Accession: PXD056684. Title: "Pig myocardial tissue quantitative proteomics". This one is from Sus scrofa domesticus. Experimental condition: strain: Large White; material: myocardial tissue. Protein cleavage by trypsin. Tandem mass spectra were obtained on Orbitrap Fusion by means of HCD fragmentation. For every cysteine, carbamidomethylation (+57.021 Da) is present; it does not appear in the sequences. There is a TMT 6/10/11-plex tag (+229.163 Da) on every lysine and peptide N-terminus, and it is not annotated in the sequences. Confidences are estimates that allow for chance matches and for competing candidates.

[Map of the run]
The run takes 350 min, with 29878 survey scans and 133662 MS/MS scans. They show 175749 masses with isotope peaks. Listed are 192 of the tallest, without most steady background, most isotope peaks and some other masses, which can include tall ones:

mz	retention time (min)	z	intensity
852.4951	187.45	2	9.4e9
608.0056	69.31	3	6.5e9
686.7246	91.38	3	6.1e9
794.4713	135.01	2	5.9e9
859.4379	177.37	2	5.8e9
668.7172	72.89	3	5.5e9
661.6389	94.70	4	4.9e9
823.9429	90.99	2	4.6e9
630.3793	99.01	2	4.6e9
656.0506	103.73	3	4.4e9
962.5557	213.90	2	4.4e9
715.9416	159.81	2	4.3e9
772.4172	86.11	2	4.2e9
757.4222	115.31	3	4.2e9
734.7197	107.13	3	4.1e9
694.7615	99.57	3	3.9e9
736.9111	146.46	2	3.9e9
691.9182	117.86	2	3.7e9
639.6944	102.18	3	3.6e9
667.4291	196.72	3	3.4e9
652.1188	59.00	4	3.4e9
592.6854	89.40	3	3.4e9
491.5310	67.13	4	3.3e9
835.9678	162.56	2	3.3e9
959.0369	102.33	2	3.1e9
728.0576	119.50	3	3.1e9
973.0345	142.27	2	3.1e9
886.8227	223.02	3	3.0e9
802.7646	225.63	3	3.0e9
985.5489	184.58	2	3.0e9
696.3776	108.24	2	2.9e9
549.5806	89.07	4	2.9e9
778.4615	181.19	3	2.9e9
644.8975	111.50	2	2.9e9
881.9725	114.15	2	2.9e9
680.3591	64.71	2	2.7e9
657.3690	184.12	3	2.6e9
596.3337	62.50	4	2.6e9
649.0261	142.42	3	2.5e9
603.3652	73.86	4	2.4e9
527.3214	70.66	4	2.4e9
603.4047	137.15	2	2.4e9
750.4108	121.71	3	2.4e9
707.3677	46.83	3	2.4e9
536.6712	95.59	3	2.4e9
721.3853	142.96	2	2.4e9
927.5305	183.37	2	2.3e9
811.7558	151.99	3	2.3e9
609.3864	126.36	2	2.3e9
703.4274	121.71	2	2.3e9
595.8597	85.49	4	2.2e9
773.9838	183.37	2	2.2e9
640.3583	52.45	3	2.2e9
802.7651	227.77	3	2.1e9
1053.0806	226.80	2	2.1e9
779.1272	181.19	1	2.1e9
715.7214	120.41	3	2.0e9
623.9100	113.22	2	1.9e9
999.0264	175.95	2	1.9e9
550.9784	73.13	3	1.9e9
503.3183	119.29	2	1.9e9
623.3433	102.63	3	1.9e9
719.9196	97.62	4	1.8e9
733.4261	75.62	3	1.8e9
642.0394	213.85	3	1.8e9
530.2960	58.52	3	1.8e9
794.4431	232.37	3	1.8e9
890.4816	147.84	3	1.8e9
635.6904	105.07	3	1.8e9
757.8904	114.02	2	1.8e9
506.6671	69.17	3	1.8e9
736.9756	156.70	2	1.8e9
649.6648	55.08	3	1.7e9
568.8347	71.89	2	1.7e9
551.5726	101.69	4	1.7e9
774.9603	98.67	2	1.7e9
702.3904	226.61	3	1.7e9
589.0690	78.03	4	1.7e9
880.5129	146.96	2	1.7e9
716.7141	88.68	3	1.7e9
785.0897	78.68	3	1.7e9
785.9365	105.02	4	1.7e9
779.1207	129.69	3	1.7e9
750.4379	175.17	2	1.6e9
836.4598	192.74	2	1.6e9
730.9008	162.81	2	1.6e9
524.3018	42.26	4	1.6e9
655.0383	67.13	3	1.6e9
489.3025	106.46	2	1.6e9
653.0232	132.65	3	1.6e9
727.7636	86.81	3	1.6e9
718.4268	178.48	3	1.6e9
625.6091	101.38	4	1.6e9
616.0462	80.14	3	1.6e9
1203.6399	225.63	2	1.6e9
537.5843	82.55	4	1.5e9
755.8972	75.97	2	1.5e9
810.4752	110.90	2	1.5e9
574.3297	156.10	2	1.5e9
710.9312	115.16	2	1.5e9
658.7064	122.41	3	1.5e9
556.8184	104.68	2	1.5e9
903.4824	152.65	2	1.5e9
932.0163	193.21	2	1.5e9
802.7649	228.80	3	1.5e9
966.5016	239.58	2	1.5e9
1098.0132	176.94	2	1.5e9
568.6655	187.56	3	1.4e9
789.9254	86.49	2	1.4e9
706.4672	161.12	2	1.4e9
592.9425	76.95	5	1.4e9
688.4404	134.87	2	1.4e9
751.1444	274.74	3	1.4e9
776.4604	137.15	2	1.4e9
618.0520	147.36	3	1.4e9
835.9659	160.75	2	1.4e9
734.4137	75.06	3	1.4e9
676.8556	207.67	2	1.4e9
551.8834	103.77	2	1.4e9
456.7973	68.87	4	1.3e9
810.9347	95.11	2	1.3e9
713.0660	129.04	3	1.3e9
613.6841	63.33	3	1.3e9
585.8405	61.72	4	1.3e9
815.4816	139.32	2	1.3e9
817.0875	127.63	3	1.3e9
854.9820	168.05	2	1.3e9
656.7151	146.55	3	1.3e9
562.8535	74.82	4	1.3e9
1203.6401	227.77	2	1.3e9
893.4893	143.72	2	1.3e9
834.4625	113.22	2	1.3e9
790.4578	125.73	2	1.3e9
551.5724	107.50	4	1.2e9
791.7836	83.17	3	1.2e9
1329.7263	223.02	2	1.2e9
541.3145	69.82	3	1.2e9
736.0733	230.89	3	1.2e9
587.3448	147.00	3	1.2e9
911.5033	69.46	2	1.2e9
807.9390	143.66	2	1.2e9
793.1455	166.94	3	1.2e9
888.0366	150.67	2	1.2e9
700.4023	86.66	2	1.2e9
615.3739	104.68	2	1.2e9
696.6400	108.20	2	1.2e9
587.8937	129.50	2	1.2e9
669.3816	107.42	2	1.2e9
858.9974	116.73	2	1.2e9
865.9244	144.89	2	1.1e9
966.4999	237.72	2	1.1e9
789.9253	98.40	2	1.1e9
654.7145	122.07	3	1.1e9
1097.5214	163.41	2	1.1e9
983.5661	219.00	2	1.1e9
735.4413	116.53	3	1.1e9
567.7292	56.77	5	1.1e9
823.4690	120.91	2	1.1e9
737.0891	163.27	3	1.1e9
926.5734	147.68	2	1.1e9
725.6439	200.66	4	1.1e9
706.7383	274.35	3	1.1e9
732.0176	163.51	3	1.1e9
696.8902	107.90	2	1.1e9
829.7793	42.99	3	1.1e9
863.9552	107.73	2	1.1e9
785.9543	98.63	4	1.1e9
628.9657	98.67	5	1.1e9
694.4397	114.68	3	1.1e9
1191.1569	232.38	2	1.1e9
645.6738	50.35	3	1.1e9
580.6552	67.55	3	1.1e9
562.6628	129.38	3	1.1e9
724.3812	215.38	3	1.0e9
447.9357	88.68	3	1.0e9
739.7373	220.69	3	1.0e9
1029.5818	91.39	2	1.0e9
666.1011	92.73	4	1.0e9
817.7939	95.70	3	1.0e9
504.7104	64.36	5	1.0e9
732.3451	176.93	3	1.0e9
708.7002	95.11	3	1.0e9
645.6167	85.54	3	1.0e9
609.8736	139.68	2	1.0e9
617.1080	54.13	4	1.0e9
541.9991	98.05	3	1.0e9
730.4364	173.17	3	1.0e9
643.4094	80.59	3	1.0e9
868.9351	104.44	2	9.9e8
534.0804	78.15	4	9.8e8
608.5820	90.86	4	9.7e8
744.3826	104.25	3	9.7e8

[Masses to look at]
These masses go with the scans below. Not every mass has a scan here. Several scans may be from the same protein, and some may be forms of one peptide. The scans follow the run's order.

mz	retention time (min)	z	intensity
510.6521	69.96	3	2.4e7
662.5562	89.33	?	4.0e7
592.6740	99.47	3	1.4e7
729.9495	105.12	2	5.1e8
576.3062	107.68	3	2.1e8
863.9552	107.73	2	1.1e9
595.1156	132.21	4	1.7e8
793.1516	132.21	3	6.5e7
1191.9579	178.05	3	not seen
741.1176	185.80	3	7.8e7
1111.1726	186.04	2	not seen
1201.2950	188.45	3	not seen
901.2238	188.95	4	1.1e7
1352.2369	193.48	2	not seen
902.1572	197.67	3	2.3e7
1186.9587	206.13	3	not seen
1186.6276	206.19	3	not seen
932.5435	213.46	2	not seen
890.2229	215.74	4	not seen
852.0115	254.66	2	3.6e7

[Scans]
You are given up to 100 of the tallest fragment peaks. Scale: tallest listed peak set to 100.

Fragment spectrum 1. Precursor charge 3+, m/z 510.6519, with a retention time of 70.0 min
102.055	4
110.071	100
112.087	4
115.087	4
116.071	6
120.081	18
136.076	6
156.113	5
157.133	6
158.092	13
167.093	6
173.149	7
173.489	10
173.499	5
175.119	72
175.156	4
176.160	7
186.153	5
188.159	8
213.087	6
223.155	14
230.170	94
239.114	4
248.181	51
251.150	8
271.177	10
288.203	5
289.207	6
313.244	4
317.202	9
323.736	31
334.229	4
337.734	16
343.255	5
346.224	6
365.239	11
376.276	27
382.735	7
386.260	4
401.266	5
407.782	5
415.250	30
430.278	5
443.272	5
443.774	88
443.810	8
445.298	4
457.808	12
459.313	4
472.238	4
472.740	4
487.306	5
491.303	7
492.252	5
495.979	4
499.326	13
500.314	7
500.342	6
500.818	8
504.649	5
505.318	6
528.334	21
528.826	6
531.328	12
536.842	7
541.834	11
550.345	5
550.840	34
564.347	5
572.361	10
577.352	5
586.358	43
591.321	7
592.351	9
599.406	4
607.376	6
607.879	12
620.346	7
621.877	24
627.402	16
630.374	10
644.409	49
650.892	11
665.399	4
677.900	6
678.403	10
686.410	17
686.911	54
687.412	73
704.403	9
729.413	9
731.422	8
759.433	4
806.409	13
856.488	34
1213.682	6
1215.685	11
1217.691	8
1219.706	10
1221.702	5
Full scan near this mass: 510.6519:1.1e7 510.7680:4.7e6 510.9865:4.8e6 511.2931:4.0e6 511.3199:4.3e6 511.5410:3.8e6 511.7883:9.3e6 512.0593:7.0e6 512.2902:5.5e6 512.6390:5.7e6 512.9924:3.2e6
Peptide call: SKPDLTAALR, firm, 99%
Annotated peaks:
112.087  Imm-R-NH3
158.092  y(1)-NH3
175.119  y(1)
230.170  tag ion
271.177  y(2)-NH3
288.203  y(2)
289.207  a(1)
317.202  b(1)
337.734  b(2)++
386.260  b(3)++
430.278  y(4)
443.774  b(4)++
500.314  b(5)++
500.818  b(5)++ isotope
504.649  p-H2O+++
531.328  y(5)
541.834  b(6)-H2O++
550.840  b(6)++
577.352  b(7)-H2O++
586.358  b(7)++
607.376  y(9)++
621.877  b(8)++
644.409  y(6)
759.433  y(7)
856.488  y(8)

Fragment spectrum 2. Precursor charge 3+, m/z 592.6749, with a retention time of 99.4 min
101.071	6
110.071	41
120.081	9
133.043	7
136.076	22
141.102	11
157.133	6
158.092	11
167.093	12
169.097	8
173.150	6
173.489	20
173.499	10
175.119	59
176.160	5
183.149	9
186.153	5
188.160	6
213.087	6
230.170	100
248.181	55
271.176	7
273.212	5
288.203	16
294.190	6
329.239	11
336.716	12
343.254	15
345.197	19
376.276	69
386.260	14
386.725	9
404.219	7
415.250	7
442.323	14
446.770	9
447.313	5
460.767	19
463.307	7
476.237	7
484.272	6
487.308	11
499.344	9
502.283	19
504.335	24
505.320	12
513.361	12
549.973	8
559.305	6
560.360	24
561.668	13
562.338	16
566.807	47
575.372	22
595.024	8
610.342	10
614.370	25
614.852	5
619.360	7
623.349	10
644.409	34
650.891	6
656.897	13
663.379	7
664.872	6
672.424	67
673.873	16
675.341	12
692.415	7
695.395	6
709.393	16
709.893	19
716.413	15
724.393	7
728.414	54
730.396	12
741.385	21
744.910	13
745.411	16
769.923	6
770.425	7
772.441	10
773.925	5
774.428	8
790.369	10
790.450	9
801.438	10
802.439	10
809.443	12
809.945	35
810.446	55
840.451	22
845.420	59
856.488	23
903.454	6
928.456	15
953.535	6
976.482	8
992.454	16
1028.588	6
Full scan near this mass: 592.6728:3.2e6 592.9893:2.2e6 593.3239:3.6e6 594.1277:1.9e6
Against scan 1, the neutral mass is about 246.07 Da heavier. Recurring here: that scan's y(1), y(2), y(6) and y(8). Moved by the same mass, divided by the ion's charge: that scan's b(2)++ to 460.767 (b(4)++ here), b(4)++ to 566.807 (b(6)++ here), b(5)++ to 623.349 (b(7)++ here), b(6)++ to 673.873 (b(8)++ here), b(7)++ to 709.393 (b(9)++ here).
Peptide call: DMSKPDLTAALR, firm, 99%
Annotated peaks:
158.092  y(1)-NH3
175.119  y(1)
230.170  tag ion
271.176  y(2)-NH3
288.203  y(2)
345.197  b(1)
460.767  b(4)++
476.237  b(2)
566.807  b(6)++
623.349  b(7)++
644.409  y(6)
650.891  y(10)++
664.872  b(8)-H2O++
673.873  b(8)++
709.393  b(9)++
709.893  b(9)++ isotope
716.413  y(11)++
744.910  b(10)++
745.411  b(10)++ isotope
856.488  y(8)

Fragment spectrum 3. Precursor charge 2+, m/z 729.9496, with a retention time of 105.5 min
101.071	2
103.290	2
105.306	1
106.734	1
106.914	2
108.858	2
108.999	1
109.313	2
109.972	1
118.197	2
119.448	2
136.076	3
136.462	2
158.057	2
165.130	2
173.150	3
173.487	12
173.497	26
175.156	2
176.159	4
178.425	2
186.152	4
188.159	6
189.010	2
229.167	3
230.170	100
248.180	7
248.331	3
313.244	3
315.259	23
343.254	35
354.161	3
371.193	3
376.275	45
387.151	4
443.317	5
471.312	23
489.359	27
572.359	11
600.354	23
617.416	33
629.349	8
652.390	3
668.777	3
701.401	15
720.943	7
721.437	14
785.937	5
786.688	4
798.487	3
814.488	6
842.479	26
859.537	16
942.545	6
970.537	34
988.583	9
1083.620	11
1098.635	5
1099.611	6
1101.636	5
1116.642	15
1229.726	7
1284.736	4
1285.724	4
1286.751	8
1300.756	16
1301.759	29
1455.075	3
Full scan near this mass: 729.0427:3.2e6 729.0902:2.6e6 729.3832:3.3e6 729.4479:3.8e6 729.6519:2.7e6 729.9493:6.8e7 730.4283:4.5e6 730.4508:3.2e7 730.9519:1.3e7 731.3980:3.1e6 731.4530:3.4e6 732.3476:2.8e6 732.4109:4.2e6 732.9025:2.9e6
Peptide call: LQEEIQLK, firm, 98%
Annotated peaks:
101.071  Imm-Q
230.170  tag ion
315.259  a(1)
343.254  b(1)
371.193  internal EIQ
376.275  y(1)
387.151  internal QEE
443.317  a(2)
471.312  b(2)
489.359  y(2)
572.359  a(3)
600.354  b(3)
617.416  y(3)
720.943  p-H2O++
721.437  p-NH3++
814.488  a(5)
842.479  b(5)
859.537  y(5)
942.545  a(6)
970.537  b(6)
988.583  y(6)
1083.620  b(7)
1098.635  y(7)-H2O
1099.611  y(7)-NH3
1116.642  y(7)

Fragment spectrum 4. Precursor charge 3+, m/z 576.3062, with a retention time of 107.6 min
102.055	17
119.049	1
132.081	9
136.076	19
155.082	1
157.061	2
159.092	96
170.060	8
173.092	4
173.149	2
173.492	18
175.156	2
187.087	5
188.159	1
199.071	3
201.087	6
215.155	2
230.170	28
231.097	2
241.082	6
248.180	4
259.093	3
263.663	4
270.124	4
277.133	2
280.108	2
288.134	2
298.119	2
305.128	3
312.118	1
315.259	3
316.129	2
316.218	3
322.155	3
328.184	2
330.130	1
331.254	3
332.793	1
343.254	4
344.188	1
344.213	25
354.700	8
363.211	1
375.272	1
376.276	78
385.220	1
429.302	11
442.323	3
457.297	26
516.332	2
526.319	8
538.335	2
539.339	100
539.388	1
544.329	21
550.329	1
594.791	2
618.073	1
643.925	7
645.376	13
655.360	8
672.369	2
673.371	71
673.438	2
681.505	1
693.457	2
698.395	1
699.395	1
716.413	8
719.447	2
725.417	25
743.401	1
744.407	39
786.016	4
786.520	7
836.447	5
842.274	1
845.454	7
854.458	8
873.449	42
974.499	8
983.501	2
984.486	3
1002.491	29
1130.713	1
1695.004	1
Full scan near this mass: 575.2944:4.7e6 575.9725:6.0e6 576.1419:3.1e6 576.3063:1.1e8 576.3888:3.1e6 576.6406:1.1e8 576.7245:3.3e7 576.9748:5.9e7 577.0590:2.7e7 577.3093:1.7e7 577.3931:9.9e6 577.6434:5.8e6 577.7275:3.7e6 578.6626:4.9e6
Peptide call: NISEAEEWYK, firm, 99%
Annotated peaks:
102.055  Imm-E
136.076  Imm-Y
159.092  Imm-W
173.092  internal EA-CO
201.087  internal EA
230.170  tag ion
231.097  internal EE-CO
241.082  internal EE-H2O
259.093  internal EE
288.134  internal EW-CO
298.119  internal EW-H2O
312.118  internal EAE-H2O
316.129  internal EW
316.218  a(1)
330.130  internal EAE
344.213  b(1)
354.700  y(3)-NH3++
363.211  y(3)++
376.276  y(1)
429.302  a(2)
457.297  b(2)
516.332  a(3)
526.319  b(3)-H2O
539.339  y(2)
544.329  b(3)
645.376  a(4)
655.360  b(4)-H2O
673.371  b(4)
716.413  a(5)
725.417  y(3)
744.407  b(5)
836.447  y(4)-H2O
845.454  a(6)
854.458  y(4)
873.449  b(6)
974.499  a(7)
983.501  y(5)
984.486  b(7)-H2O
1002.491  b(7)

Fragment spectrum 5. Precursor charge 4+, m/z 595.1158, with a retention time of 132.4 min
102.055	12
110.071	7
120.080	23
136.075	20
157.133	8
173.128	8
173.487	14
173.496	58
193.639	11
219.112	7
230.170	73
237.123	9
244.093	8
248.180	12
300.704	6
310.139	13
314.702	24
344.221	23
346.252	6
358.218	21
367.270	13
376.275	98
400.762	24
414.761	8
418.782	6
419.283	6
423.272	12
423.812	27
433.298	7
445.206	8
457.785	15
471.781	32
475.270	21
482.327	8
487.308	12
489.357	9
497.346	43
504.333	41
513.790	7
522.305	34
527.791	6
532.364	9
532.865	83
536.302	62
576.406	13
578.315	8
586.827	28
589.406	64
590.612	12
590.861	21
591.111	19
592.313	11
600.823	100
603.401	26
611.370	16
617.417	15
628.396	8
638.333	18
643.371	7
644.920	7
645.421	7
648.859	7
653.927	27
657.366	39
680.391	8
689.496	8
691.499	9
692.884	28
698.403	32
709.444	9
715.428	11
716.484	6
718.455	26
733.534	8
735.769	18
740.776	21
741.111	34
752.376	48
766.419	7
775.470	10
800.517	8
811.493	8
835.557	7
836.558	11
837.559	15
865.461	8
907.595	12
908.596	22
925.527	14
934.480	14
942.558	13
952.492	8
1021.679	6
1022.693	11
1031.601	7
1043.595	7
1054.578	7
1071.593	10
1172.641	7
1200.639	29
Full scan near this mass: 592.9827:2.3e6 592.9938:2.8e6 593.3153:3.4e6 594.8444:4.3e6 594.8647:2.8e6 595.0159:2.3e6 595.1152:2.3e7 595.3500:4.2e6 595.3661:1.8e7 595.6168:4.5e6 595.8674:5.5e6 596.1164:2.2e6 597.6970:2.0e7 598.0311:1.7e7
Peptide call: RIESLNEEIAFLKK, firm, 99%
Annotated peaks:
102.055  Imm-E
120.080  Imm-F
193.639  b(1)++
219.112  internal AF
230.170  tag ion
244.093  internal NE
314.702  b(3)++
358.218  b(4)++
367.270  y(2)++
376.275  y(1)
414.761  b(5)++
423.812  y(3)++
471.781  b(6)++
482.327  b(2)-NH3
497.346  y(4)++
527.791  b(7)-NH3++
532.865  y(5)++
536.302  b(7)++
589.406  y(6)++
590.612  p-H2O++++
590.861  p-NH3++++
591.111  p-NH3++++ isotope
592.313  b(8)-NH3++
600.823  b(8)++
611.370  b(3)-NH3
628.396  b(3)
644.920  y(7)-H2O++
645.421  y(7)-H2O++ isotope
648.859  b(9)-NH3++
653.927  y(7)++
657.366  b(9)++
692.884  b(10)++
698.403  b(4)-NH3
709.444  y(8)-H2O++
715.428  b(4)
718.455  y(8)++
733.534  y(2)
766.419  b(11)++
775.470  y(9)++
811.493  b(5)-NH3
925.527  b(6)-NH3
942.558  b(6)
1054.578  b(7)-NH3
1071.593  b(7)
1172.641  a(8)
1200.639  b(8)
Likely interfering peptide: SASYNLSLTLQK (3+, m/z 595.02): b(3) 475.270, y(2) 504.333, y(3) 617.417, b(4) 638.333, b(5) 752.376, b(6) 865.461, b(7) 952.492

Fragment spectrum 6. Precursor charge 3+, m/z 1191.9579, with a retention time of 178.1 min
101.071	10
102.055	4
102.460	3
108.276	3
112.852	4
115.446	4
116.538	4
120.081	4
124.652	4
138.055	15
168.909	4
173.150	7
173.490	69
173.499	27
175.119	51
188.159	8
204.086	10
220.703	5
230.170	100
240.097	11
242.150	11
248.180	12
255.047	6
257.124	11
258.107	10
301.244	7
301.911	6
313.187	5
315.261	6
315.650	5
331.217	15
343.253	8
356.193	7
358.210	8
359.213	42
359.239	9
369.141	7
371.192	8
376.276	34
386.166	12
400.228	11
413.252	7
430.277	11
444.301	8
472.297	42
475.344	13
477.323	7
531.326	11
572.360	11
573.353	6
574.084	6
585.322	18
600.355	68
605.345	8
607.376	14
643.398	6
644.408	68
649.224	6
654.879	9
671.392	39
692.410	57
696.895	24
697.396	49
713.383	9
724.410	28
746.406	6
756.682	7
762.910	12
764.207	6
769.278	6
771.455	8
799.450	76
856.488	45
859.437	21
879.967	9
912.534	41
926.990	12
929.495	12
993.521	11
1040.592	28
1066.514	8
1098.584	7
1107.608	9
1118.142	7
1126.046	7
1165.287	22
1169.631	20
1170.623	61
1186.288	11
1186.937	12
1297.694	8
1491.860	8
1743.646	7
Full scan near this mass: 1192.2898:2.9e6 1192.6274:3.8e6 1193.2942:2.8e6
Relative to scan 2, the neutral mass is about 1797.85 Da heavier. The peaks in common include scan 2's y(1), y(6) and y(8).
Peptide call: ELQAQLQEQQVQVEMDM[Oxidation]SKPDLTAALR, good, 95%; ELQAQLQEQQVQVEM[Oxidation]DMSKPDLTAALR, speculative, 5%
The site of the modification is ambiguous.
Annotated peaks (first sequence):
101.071  Imm-Q
102.055  Imm-E
175.119  y(1)
230.170  tag ion
240.097  internal QE-H2O
242.150  internal LQ
257.124  internal QQ
258.107  internal QE
313.187  internal LQA
331.217  a(1)
356.193  internal QQV
359.213  b(1)
359.239  y(3)
371.192  internal LQE
386.166  internal QEQ
413.252  y(4)-NH3
430.277  y(4)
444.301  a(2)
472.297  b(2)
531.326  y(5)
572.360  a(3)
600.355  b(3)
607.376  y(9)++
643.398  a(4)
644.408  y(6)
671.392  b(4)
692.410  y(11)-CH4SO++
724.410  y(11)++
771.455  a(5)
799.450  b(5)
856.488  y(8)
912.534  b(6)
1040.592  b(7)
1169.631  b(8)
1170.623  p-CH4SO+++
1186.288  p-NH3+++
1297.694  b(9)

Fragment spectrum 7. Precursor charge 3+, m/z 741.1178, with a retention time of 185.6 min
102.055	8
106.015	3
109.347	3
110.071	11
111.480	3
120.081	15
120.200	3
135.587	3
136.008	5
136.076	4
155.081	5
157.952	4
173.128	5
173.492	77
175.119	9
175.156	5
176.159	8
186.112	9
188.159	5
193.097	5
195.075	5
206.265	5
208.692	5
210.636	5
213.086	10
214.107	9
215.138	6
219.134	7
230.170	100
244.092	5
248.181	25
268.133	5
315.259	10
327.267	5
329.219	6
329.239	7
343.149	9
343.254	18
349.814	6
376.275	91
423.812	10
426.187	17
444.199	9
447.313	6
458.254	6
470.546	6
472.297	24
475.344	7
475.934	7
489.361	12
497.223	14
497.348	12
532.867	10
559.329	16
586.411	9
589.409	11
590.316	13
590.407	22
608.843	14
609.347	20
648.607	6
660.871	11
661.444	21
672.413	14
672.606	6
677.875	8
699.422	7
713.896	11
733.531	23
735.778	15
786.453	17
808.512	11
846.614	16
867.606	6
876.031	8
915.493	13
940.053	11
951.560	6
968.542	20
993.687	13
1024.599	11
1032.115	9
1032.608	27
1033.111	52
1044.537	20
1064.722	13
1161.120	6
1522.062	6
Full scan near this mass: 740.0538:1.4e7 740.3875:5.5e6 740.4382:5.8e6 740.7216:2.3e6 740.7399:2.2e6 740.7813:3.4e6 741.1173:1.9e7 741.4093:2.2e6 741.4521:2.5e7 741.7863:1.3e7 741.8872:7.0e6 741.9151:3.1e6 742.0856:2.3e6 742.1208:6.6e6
Against scan 5, this peptide measures about 156.10 Da lighter. The peaks in common include scan 5's y(1), y(2), y(3)++, y(4)++, y(5)++ and y(6)++. Moved by the same mass: that scan's b(3) to 472.297 (b(2) here), b(4) to 559.329 (b(3) here), b(6) to 786.453 (b(5) here), b(7) to 915.493 (b(6) here), b(8) to 1044.537 (b(7) here).
Peptide call: IESLNEEIAFLKK, fair, 65%; IESLNEELAFLKK, speculative, 30%
These differ only by I and L, which have the same mass.
Annotated peaks (first sequence):
102.055  Imm-E
120.081  Imm-F
230.170  tag ion
315.259  a(1)
343.254  b(1)
376.275  y(1)
423.812  y(3)++
472.297  b(2)
497.348  y(4)++
532.867  y(5)++
559.329  b(3)
589.409  y(6)++
672.413  b(4)
733.531  y(2)
786.453  b(5)
846.614  y(3)
915.493  b(6)
940.053  y(12)++
993.687  y(4)
1044.537  b(7)
1064.722  y(5)

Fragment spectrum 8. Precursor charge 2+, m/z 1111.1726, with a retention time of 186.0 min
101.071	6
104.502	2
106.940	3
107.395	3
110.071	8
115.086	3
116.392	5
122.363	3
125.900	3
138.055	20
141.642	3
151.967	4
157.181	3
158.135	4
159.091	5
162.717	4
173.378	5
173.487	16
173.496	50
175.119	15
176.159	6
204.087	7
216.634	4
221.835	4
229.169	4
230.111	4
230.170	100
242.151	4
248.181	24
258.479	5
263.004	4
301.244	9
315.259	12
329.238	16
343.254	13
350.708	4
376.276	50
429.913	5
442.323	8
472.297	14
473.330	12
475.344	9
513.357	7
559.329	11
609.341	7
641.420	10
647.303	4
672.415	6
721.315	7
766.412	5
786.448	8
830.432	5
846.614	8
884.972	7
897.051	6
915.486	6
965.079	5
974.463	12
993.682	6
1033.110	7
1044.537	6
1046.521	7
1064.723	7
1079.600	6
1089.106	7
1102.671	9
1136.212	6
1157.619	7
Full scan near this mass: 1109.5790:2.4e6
Compared with scan 5, the neutral mass is about 156.10 Da lighter. Recurring here: scan 5's y(1). Shifted by that mass: that scan's b(3) to 472.297 (b(2) here), b(4) to 559.329 (b(3) here), b(6) to 786.448 (b(5) here), b(7) to 915.486 (b(6) here), b(8) to 1044.537 (b(7) here).
Peptide call: IESLNEEIAFLKK, fair, 65%; IESLNEELAFLKK, speculative, 30%
These differ only by I and L, which have the same mass.
Annotated peaks (first sequence):
230.170  tag ion
315.259  a(1)
343.254  b(1)
376.276  y(1)
472.297  b(2)
559.329  b(3)
672.415  b(4)
786.448  b(5)
846.614  y(3)
915.486  b(6)
993.682  y(4)
1044.537  b(7)
1064.723  y(5)
1102.671  p-NH3++
1157.619  b(8)

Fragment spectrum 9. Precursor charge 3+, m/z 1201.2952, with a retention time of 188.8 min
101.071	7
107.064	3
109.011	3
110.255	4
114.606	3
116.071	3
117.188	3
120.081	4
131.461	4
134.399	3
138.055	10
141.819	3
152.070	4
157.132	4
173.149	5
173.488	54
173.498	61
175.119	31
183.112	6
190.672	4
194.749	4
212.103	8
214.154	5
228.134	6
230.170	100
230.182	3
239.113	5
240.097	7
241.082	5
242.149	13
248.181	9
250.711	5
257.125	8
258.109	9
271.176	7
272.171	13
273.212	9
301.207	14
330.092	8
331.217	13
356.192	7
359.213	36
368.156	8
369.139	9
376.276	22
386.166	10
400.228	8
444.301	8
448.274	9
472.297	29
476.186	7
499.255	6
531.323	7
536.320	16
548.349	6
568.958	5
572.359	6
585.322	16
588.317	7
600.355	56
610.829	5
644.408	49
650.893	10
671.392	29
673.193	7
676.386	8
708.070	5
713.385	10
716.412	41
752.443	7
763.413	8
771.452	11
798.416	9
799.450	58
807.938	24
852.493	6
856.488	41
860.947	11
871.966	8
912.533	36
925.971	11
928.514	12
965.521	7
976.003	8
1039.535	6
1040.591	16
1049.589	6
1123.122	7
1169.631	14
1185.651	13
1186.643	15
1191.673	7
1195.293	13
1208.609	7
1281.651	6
Relative to scan 6, the neutral mass is about 28.01 Da heavier. Shared peaks include that scan's b(5), b(6), b(7), b(8), y(1), y(5), y(6) and y(8).
Peptide call: ELQAQLQEQQVQVE[Carboxy]MDMSKPDLTAALR, fair, 80%
Annotated peaks:
101.071  Imm-Q
175.119  y(1)
214.154  internal LQ-CO
228.134  internal QV
230.170  tag ion
240.097  internal QE-H2O
242.149  internal LQ
257.125  internal QQ
258.109  internal QE
271.176  y(2)-NH3
331.217  a(1)
356.192  internal QQV
359.213  b(1)
368.156  internal QEQ-H2O
386.166  internal QEQ
444.301  a(2)
472.297  b(2)
531.323  y(5)
572.359  a(3)
600.355  b(3)
644.408  y(6)
650.893  y(10)++
671.392  b(4)
716.412  y(11)++
771.452  a(5)
799.450  b(5)
856.488  y(8)
912.533  b(6)
1039.535  y(16)++
1040.591  b(7)
1169.631  b(8)
1195.293  p-H2O+++
1208.609  y(19)-NH3++

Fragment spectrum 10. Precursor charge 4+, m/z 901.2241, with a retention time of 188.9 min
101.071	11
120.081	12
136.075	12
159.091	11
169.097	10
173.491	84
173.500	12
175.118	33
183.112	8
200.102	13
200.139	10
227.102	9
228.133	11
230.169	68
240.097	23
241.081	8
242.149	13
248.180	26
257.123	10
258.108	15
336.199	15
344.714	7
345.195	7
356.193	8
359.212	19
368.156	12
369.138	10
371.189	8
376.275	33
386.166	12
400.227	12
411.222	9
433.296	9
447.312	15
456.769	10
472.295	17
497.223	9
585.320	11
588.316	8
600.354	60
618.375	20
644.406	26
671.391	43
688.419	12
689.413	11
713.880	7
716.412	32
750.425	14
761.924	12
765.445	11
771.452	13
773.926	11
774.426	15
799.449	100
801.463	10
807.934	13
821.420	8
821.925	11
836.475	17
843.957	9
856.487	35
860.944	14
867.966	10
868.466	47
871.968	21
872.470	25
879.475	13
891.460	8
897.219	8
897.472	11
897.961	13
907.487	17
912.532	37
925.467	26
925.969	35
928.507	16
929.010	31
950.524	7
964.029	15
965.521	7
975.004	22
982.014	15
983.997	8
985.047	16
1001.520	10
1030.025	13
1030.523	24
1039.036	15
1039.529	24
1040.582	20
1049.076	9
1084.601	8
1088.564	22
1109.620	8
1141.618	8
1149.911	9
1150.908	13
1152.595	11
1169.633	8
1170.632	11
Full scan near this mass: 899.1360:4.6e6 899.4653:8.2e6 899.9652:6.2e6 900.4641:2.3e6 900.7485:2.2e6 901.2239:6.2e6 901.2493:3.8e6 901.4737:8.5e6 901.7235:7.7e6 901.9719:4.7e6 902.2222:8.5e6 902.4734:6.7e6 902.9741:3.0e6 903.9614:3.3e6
Against scan 6, the neutral mass is about 28.02 Da heavier. Shared peaks include scan 6's b(4), b(5), b(6), b(7), b(8), y(1), y(6) and y(8).
Peptide call: ELQAQLQEQQVQVE[Carboxy]MDMSKPDLTAALR, good, 85%
Annotated peaks:
101.071  Imm-Q
175.118  y(1)
230.169  tag ion
356.193  internal QQV
359.212  b(1)
368.156  internal QEQ-H2O
371.189  internal LQE
386.166  internal QEQ
472.295  b(2)
600.354  b(3)
644.406  y(6)
671.391  b(4)
716.412  y(11)++
771.452  a(5)
773.926  y(12)++
774.426  y(12)++ isotope
799.449  b(5)
856.487  y(8)
912.532  b(6)
925.969  y(14)++
1030.523  y(16)-H2O++
1039.529  y(16)++
1040.582  b(7)
1169.633  b(8)
1170.632  b(8) isotope

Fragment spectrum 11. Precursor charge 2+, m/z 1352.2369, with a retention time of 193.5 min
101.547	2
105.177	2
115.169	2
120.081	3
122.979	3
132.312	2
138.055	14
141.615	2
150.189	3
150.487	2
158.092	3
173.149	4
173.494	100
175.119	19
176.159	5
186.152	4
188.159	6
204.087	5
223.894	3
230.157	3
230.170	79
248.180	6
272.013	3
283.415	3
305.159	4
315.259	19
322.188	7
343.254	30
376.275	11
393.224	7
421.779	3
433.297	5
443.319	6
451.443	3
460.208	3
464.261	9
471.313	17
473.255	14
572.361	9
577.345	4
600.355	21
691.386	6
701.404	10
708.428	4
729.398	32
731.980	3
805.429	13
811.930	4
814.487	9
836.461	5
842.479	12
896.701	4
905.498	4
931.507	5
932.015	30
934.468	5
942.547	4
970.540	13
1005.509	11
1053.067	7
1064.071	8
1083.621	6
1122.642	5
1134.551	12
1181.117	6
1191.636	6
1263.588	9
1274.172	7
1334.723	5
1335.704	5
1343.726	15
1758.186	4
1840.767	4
Relative to scan 3, the neutral mass is about 1244.57 Da heavier. The peaks in common include scan 3's b(1), b(2), b(3), b(5), b(6) and b(7).
Peptide call: LQEEIQLKEEAENNLAAFR, firm, 99%
Annotated peaks:
120.081  Imm-F
158.092  y(1)-NH3
175.119  y(1)
230.170  tag ion
305.159  y(2)-NH3
315.259  a(1)
322.188  y(2)
343.254  b(1)
393.224  y(3)
443.319  a(2)
464.261  y(4)
471.313  b(2)
572.361  a(3)
577.345  y(5)
600.355  b(3)
691.386  y(6)
701.404  a(4)
729.398  b(4)
805.429  y(7)
814.487  a(5)
842.479  b(5)
931.507  y(14)++
934.468  y(8)
942.547  a(6)
970.540  b(6)
1005.509  y(9)
1064.071  b(14)++
1083.621  b(7)
1134.551  y(10)
1181.117  y(18)++
1263.588  y(11)
1343.726  p-NH3++

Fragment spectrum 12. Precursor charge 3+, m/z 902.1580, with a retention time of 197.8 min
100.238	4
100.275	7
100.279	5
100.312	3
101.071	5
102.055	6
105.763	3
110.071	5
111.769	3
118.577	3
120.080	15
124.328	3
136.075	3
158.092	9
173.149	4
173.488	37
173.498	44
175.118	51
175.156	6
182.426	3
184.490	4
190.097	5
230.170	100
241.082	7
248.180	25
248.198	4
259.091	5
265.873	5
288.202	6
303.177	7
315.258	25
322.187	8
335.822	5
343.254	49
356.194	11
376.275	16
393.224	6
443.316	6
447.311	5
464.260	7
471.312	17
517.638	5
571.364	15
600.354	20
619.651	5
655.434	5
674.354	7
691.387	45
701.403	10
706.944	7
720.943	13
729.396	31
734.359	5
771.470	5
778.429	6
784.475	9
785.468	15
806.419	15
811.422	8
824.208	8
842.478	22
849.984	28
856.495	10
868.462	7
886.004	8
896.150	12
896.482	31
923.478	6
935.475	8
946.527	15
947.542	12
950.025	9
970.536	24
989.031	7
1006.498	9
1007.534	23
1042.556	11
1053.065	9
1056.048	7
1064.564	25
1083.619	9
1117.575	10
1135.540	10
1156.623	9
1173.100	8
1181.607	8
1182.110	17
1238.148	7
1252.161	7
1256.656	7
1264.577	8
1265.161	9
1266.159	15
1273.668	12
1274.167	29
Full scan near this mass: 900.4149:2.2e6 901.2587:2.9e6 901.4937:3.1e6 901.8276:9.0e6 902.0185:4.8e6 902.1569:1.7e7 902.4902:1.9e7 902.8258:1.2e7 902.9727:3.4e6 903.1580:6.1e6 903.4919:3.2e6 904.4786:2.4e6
Relative to scan 11, this peptide measures about 0.99 Da heavier. Shared peaks include that scan's b(5), b(6), b(7), y(1), y(2), y(3), y(4) and y(6). Moved by the same mass, divided by the ion's charge: scan 11's b(14)++ to 1064.564, y(7) to 806.419, y(9) to 1006.498, y(10) to 1135.540, y(11) to 1264.577.
Peptide call: LQEEIQLKEEAEN[Deamidated]NLAAFR, firm, 99%
Annotated peaks:
101.071  Imm-Q
102.055  Imm-E
120.080  Imm-F
158.092  y(1)-NH3
175.118  y(1)
230.170  tag ion
241.082  internal EE-H2O
259.091  internal EE
315.258  a(1)
322.187  y(2)
343.254  b(1)
393.224  y(3)
443.316  a(2)
464.260  y(4)
471.312  b(2)
600.354  b(3)
674.354  y(6)-NH3
691.387  y(6)
701.403  a(4)
720.943  b(8)++
729.396  b(4)
785.468  b(9)++
806.419  y(7)
811.422  y(12)++
842.478  b(5)
849.984  b(10)++
896.150  p-H2O+++
896.482  p-NH3+++
923.478  y(14)-NH3++
950.025  b(12)++
970.536  b(6)
1006.498  y(9)
1007.534  b(13)++
1053.065  y(16)++
1056.048  b(14)-NH3++
1064.564  b(14)++
1083.619  b(7)
1117.575  y(17)++
1135.540  y(10)
1156.623  b(16)++
1173.100  y(18)-NH3++
1181.607  y(18)++
1182.110  y(18)++ isotope
1256.656  b(18)-H2O++
1264.577  y(11)

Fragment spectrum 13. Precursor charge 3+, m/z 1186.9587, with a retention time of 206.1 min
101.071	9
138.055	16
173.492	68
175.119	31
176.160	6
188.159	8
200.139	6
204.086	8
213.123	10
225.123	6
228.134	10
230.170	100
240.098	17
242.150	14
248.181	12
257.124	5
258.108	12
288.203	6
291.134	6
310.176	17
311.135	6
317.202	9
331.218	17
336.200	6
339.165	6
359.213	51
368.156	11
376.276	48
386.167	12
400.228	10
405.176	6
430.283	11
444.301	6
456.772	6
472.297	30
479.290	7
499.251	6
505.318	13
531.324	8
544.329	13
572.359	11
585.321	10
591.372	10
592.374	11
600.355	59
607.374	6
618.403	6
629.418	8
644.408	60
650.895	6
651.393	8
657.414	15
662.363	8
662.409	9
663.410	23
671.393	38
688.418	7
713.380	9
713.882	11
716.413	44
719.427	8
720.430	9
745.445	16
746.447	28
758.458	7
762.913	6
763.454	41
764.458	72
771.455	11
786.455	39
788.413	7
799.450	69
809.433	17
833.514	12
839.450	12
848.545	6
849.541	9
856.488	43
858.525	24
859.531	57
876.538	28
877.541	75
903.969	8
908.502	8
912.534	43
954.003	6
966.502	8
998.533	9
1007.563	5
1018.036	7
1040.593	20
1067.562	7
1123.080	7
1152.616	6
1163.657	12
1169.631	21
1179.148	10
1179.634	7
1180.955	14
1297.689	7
Peptide call: ELQAQLQEQQVQVEMDMSKPDLTAALR at M+1, fair, 80%; ELQAQLQEQQVQ[Deamidated]VEMDMSKPDLTAALR, speculative, 5%
Deamidation and a 13C precursor both add about 1 Da.
Annotated peaks (first sequence):
101.071  Imm-Q
175.119  y(1)
230.170  tag ion
288.203  y(2)
331.218  a(1)
359.213  b(1)
368.156  internal QEQ-H2O
386.167  internal QEQ
444.301  a(2)
472.297  b(2)
499.251  internal QLQE
531.324  y(5)
572.359  a(3)
600.355  b(3)
607.374  y(9)++
644.408  y(6)
650.895  y(10)++
651.393  y(10)++ isotope
671.393  b(4)
716.413  y(11)++
771.455  a(5)
799.450  b(5)
839.450  y(13)++
856.488  y(8)
903.969  y(14)++
912.534  b(6)
1040.593  b(7)
1152.616  b(8)-NH3
1169.631  b(8)
1180.955  p-NH3+++
1297.689  b(9)

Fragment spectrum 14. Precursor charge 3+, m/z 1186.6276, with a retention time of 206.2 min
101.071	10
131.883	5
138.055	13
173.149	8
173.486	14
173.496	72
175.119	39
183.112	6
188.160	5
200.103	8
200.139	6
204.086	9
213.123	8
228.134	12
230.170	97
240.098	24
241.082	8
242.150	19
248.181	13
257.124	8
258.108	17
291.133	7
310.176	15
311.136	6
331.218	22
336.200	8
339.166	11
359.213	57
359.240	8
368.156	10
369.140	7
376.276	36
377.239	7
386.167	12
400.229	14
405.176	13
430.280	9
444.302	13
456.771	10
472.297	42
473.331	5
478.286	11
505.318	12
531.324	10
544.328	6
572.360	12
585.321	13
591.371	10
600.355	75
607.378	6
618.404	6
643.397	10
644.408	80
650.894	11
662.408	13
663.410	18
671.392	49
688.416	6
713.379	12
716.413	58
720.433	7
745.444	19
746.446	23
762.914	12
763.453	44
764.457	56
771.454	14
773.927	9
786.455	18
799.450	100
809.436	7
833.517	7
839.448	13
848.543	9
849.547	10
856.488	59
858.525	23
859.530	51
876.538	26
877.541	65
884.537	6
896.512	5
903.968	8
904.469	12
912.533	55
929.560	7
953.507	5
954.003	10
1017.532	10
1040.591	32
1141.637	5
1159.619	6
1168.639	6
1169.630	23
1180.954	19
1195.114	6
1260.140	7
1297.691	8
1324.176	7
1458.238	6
Relative to scan 6, this peptide measures about 15.99 Da lighter. The peaks in common include that scan's b(9), y(1), y(3), y(4), y(5), y(6), y(8) and y(9)++. Moved by the same mass, divided by the ion's charge: scan 6's y(11)++ to 716.413.
Peptide call: ELQAQLQEQQVQVEMDMSKPDLTAALR, firm, 99%
Annotated peaks:
101.071  Imm-Q
175.119  y(1)
200.103  internal QA
200.139  internal QV-CO
228.134  internal QV
230.170  tag ion
240.098  internal QE-H2O
242.150  internal LQ
257.124  internal QQ
258.108  internal QE
331.218  a(1)
359.213  b(1)
359.240  y(3)
368.156  internal QEQ-H2O
386.167  internal QEQ
430.280  y(4)
444.302  a(2)
472.297  b(2)
531.324  y(5)
572.360  a(3)
600.355  b(3)
607.378  y(9)++
643.397  a(4)
644.408  y(6)
650.894  y(10)++
671.392  b(4)
716.413  y(11)++
771.454  a(5)
773.927  y(12)++
799.450  b(5)
839.448  y(13)++
856.488  y(8)
884.537  a(6)
903.968  y(14)++
904.469  y(14)++ isotope
912.533  b(6)
953.507  y(15)++
954.003  y(15)++ isotope
1017.532  y(16)++
1040.591  b(7)
1141.637  a(8)
1169.630  b(8)
1180.954  p-NH3+++
1195.114  y(19)++
1297.691  b(9)

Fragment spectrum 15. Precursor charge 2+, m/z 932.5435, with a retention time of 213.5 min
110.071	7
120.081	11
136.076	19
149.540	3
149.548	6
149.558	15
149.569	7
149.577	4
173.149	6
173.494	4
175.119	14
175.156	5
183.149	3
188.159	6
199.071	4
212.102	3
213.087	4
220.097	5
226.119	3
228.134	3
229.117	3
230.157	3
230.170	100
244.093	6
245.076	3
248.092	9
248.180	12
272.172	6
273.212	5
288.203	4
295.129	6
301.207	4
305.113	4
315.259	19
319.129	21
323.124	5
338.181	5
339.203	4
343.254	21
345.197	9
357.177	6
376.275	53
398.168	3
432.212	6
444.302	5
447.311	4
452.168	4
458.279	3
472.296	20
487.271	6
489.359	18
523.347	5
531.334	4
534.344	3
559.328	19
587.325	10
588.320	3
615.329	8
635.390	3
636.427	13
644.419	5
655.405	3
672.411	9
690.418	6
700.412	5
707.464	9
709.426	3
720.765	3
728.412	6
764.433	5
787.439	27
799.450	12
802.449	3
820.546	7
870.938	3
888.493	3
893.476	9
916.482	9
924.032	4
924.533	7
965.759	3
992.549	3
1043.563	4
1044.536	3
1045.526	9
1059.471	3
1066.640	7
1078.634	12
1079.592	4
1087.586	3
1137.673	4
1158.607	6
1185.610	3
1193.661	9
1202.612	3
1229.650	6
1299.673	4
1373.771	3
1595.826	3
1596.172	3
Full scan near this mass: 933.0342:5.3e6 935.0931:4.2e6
Peptide call: IESLNEEIAFLK, fair, 65%; IESLNEELAFLK, speculative, 30%
These differ only by I and L, which have the same mass.
Annotated peaks (first sequence):
120.081  Imm-F
230.170  tag ion
315.259  a(1)
343.254  b(1)
357.177  internal LNE
376.275  y(1)
444.302  a(2)
472.296  b(2)
489.359  y(2)
531.334  a(3)
559.328  b(3)
636.427  y(3)
644.419  a(4)
672.411  b(4)
707.464  y(4)
820.546  y(5)
924.032  p-NH3++
924.533  p-NH3++ isotope
1044.536  b(7)
1078.634  y(7)
Likely interfering peptide: AGEQLAPFLPQLVPR (2+, m/z 933.05): y(1) 175.119, y(2) 272.172, b(3) 487.271, b(4) 615.329, b(5) 728.412, b(6) 799.450, y(9) 1066.640, y(10) 1137.673

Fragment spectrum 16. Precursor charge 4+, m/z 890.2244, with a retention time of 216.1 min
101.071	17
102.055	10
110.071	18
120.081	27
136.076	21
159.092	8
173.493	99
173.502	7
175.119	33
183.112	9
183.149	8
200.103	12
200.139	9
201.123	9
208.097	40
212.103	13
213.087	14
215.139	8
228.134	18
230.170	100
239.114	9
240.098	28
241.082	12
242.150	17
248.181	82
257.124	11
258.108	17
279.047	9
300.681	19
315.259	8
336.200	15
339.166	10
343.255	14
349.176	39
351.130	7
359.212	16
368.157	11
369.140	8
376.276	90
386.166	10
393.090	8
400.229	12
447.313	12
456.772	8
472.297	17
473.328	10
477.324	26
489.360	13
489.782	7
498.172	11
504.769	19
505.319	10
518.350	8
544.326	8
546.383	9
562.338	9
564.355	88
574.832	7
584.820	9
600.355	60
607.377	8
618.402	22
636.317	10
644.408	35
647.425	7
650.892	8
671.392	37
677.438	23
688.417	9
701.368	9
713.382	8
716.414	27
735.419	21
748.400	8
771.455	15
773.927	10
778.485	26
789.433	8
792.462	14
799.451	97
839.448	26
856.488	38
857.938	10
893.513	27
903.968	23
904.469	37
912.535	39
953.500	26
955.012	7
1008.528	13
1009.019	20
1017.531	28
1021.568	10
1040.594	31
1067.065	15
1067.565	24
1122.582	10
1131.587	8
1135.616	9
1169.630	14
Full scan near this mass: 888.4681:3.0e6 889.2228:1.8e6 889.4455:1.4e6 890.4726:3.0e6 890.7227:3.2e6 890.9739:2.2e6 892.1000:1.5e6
Same neutral mass as scan 14, at another charge, but 10 min later. Shared peaks include scan 14's y(9)++, y(10)++, y(11)++, y(12)++, y(13)++, y(14)++, y(15)++ and y(16)++.
Peptide call: ELQAQLQEQQVQVEMDMSKPDLTAALR, firm, 99%
Annotated peaks:
101.071  Imm-Q
102.055  Imm-E
175.119  y(1)
230.170  tag ion
359.212  b(1)
368.157  internal QEQ-H2O
386.166  internal QEQ
472.297  b(2)
600.355  b(3)
607.377  y(9)++
644.408  y(6)
650.892  y(10)++
671.392  b(4)
716.414  y(11)++
771.455  a(5)
773.927  y(12)++
799.451  b(5)
839.448  y(13)++
856.488  y(8)
903.968  y(14)++
904.469  y(14)++ isotope
912.535  b(6)
953.500  y(15)++
1008.528  y(16)-H2O++
1009.019  y(16)-NH3++
1017.531  y(16)++
1040.594  b(7)
1067.065  y(17)++
1067.565  y(17)++ isotope
1122.582  y(18)-NH3++
1169.630  b(8)

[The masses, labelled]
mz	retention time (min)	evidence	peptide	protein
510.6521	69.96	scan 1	SKPDLTAALR	DES (or a close relative)
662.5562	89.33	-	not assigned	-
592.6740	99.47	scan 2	DMSKPDLTAALR	DES
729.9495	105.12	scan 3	LQEEIQLK	DES
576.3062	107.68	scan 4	NISEAEEWYK	DES
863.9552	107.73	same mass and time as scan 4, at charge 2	NISEAEEWYK	DES
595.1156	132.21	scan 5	RIESLNEEIAFLKK	DES
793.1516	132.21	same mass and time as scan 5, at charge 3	RIESLNEEIAFLKK	DES
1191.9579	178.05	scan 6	ELQAQLQEQQVQVEMDM[Oxidation]SKPDLTAALR (site uncertain)	DES
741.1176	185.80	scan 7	IESLNEEIAFLKK (I or L uncertain)	DES
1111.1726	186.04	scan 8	IESLNEEIAFLKK (I or L uncertain)	DES
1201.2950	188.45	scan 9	ELQAQLQEQQVQVE[Carboxy]MDMSKPDLTAALR (uncertain)	DES, if the peptide is right
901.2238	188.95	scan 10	ELQAQLQEQQVQVE[Carboxy]MDMSKPDLTAALR	DES
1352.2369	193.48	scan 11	LQEEIQLKEEAENNLAAFR	DES
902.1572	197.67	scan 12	LQEEIQLKEEAEN[Deamidated]NLAAFR	DES
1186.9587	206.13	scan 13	ELQAQLQEQQVQVEMDMSKPDLTAALR at M+1 (uncertain)	DES
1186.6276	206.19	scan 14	ELQAQLQEQQVQVEMDMSKPDLTAALR	DES
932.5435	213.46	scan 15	IESLNEEIAFLK (I or L uncertain)	DES
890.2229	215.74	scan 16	ELQAQLQEQQVQVEMDMSKPDLTAALR	DES
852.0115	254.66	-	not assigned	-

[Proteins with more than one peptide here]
- Scans 1, 2, 3, 4, 5, 6, 7, 8, 10, 11, 12, 13, 14, 15 and 16: 9 peptides of Desmin (DES, P02540). These scans cover residues 195-213, 229-242, 250-276 and 289-298 of its 471 residues. 1 of the peptides could also come from a close relative. Scan 9 may belong here too.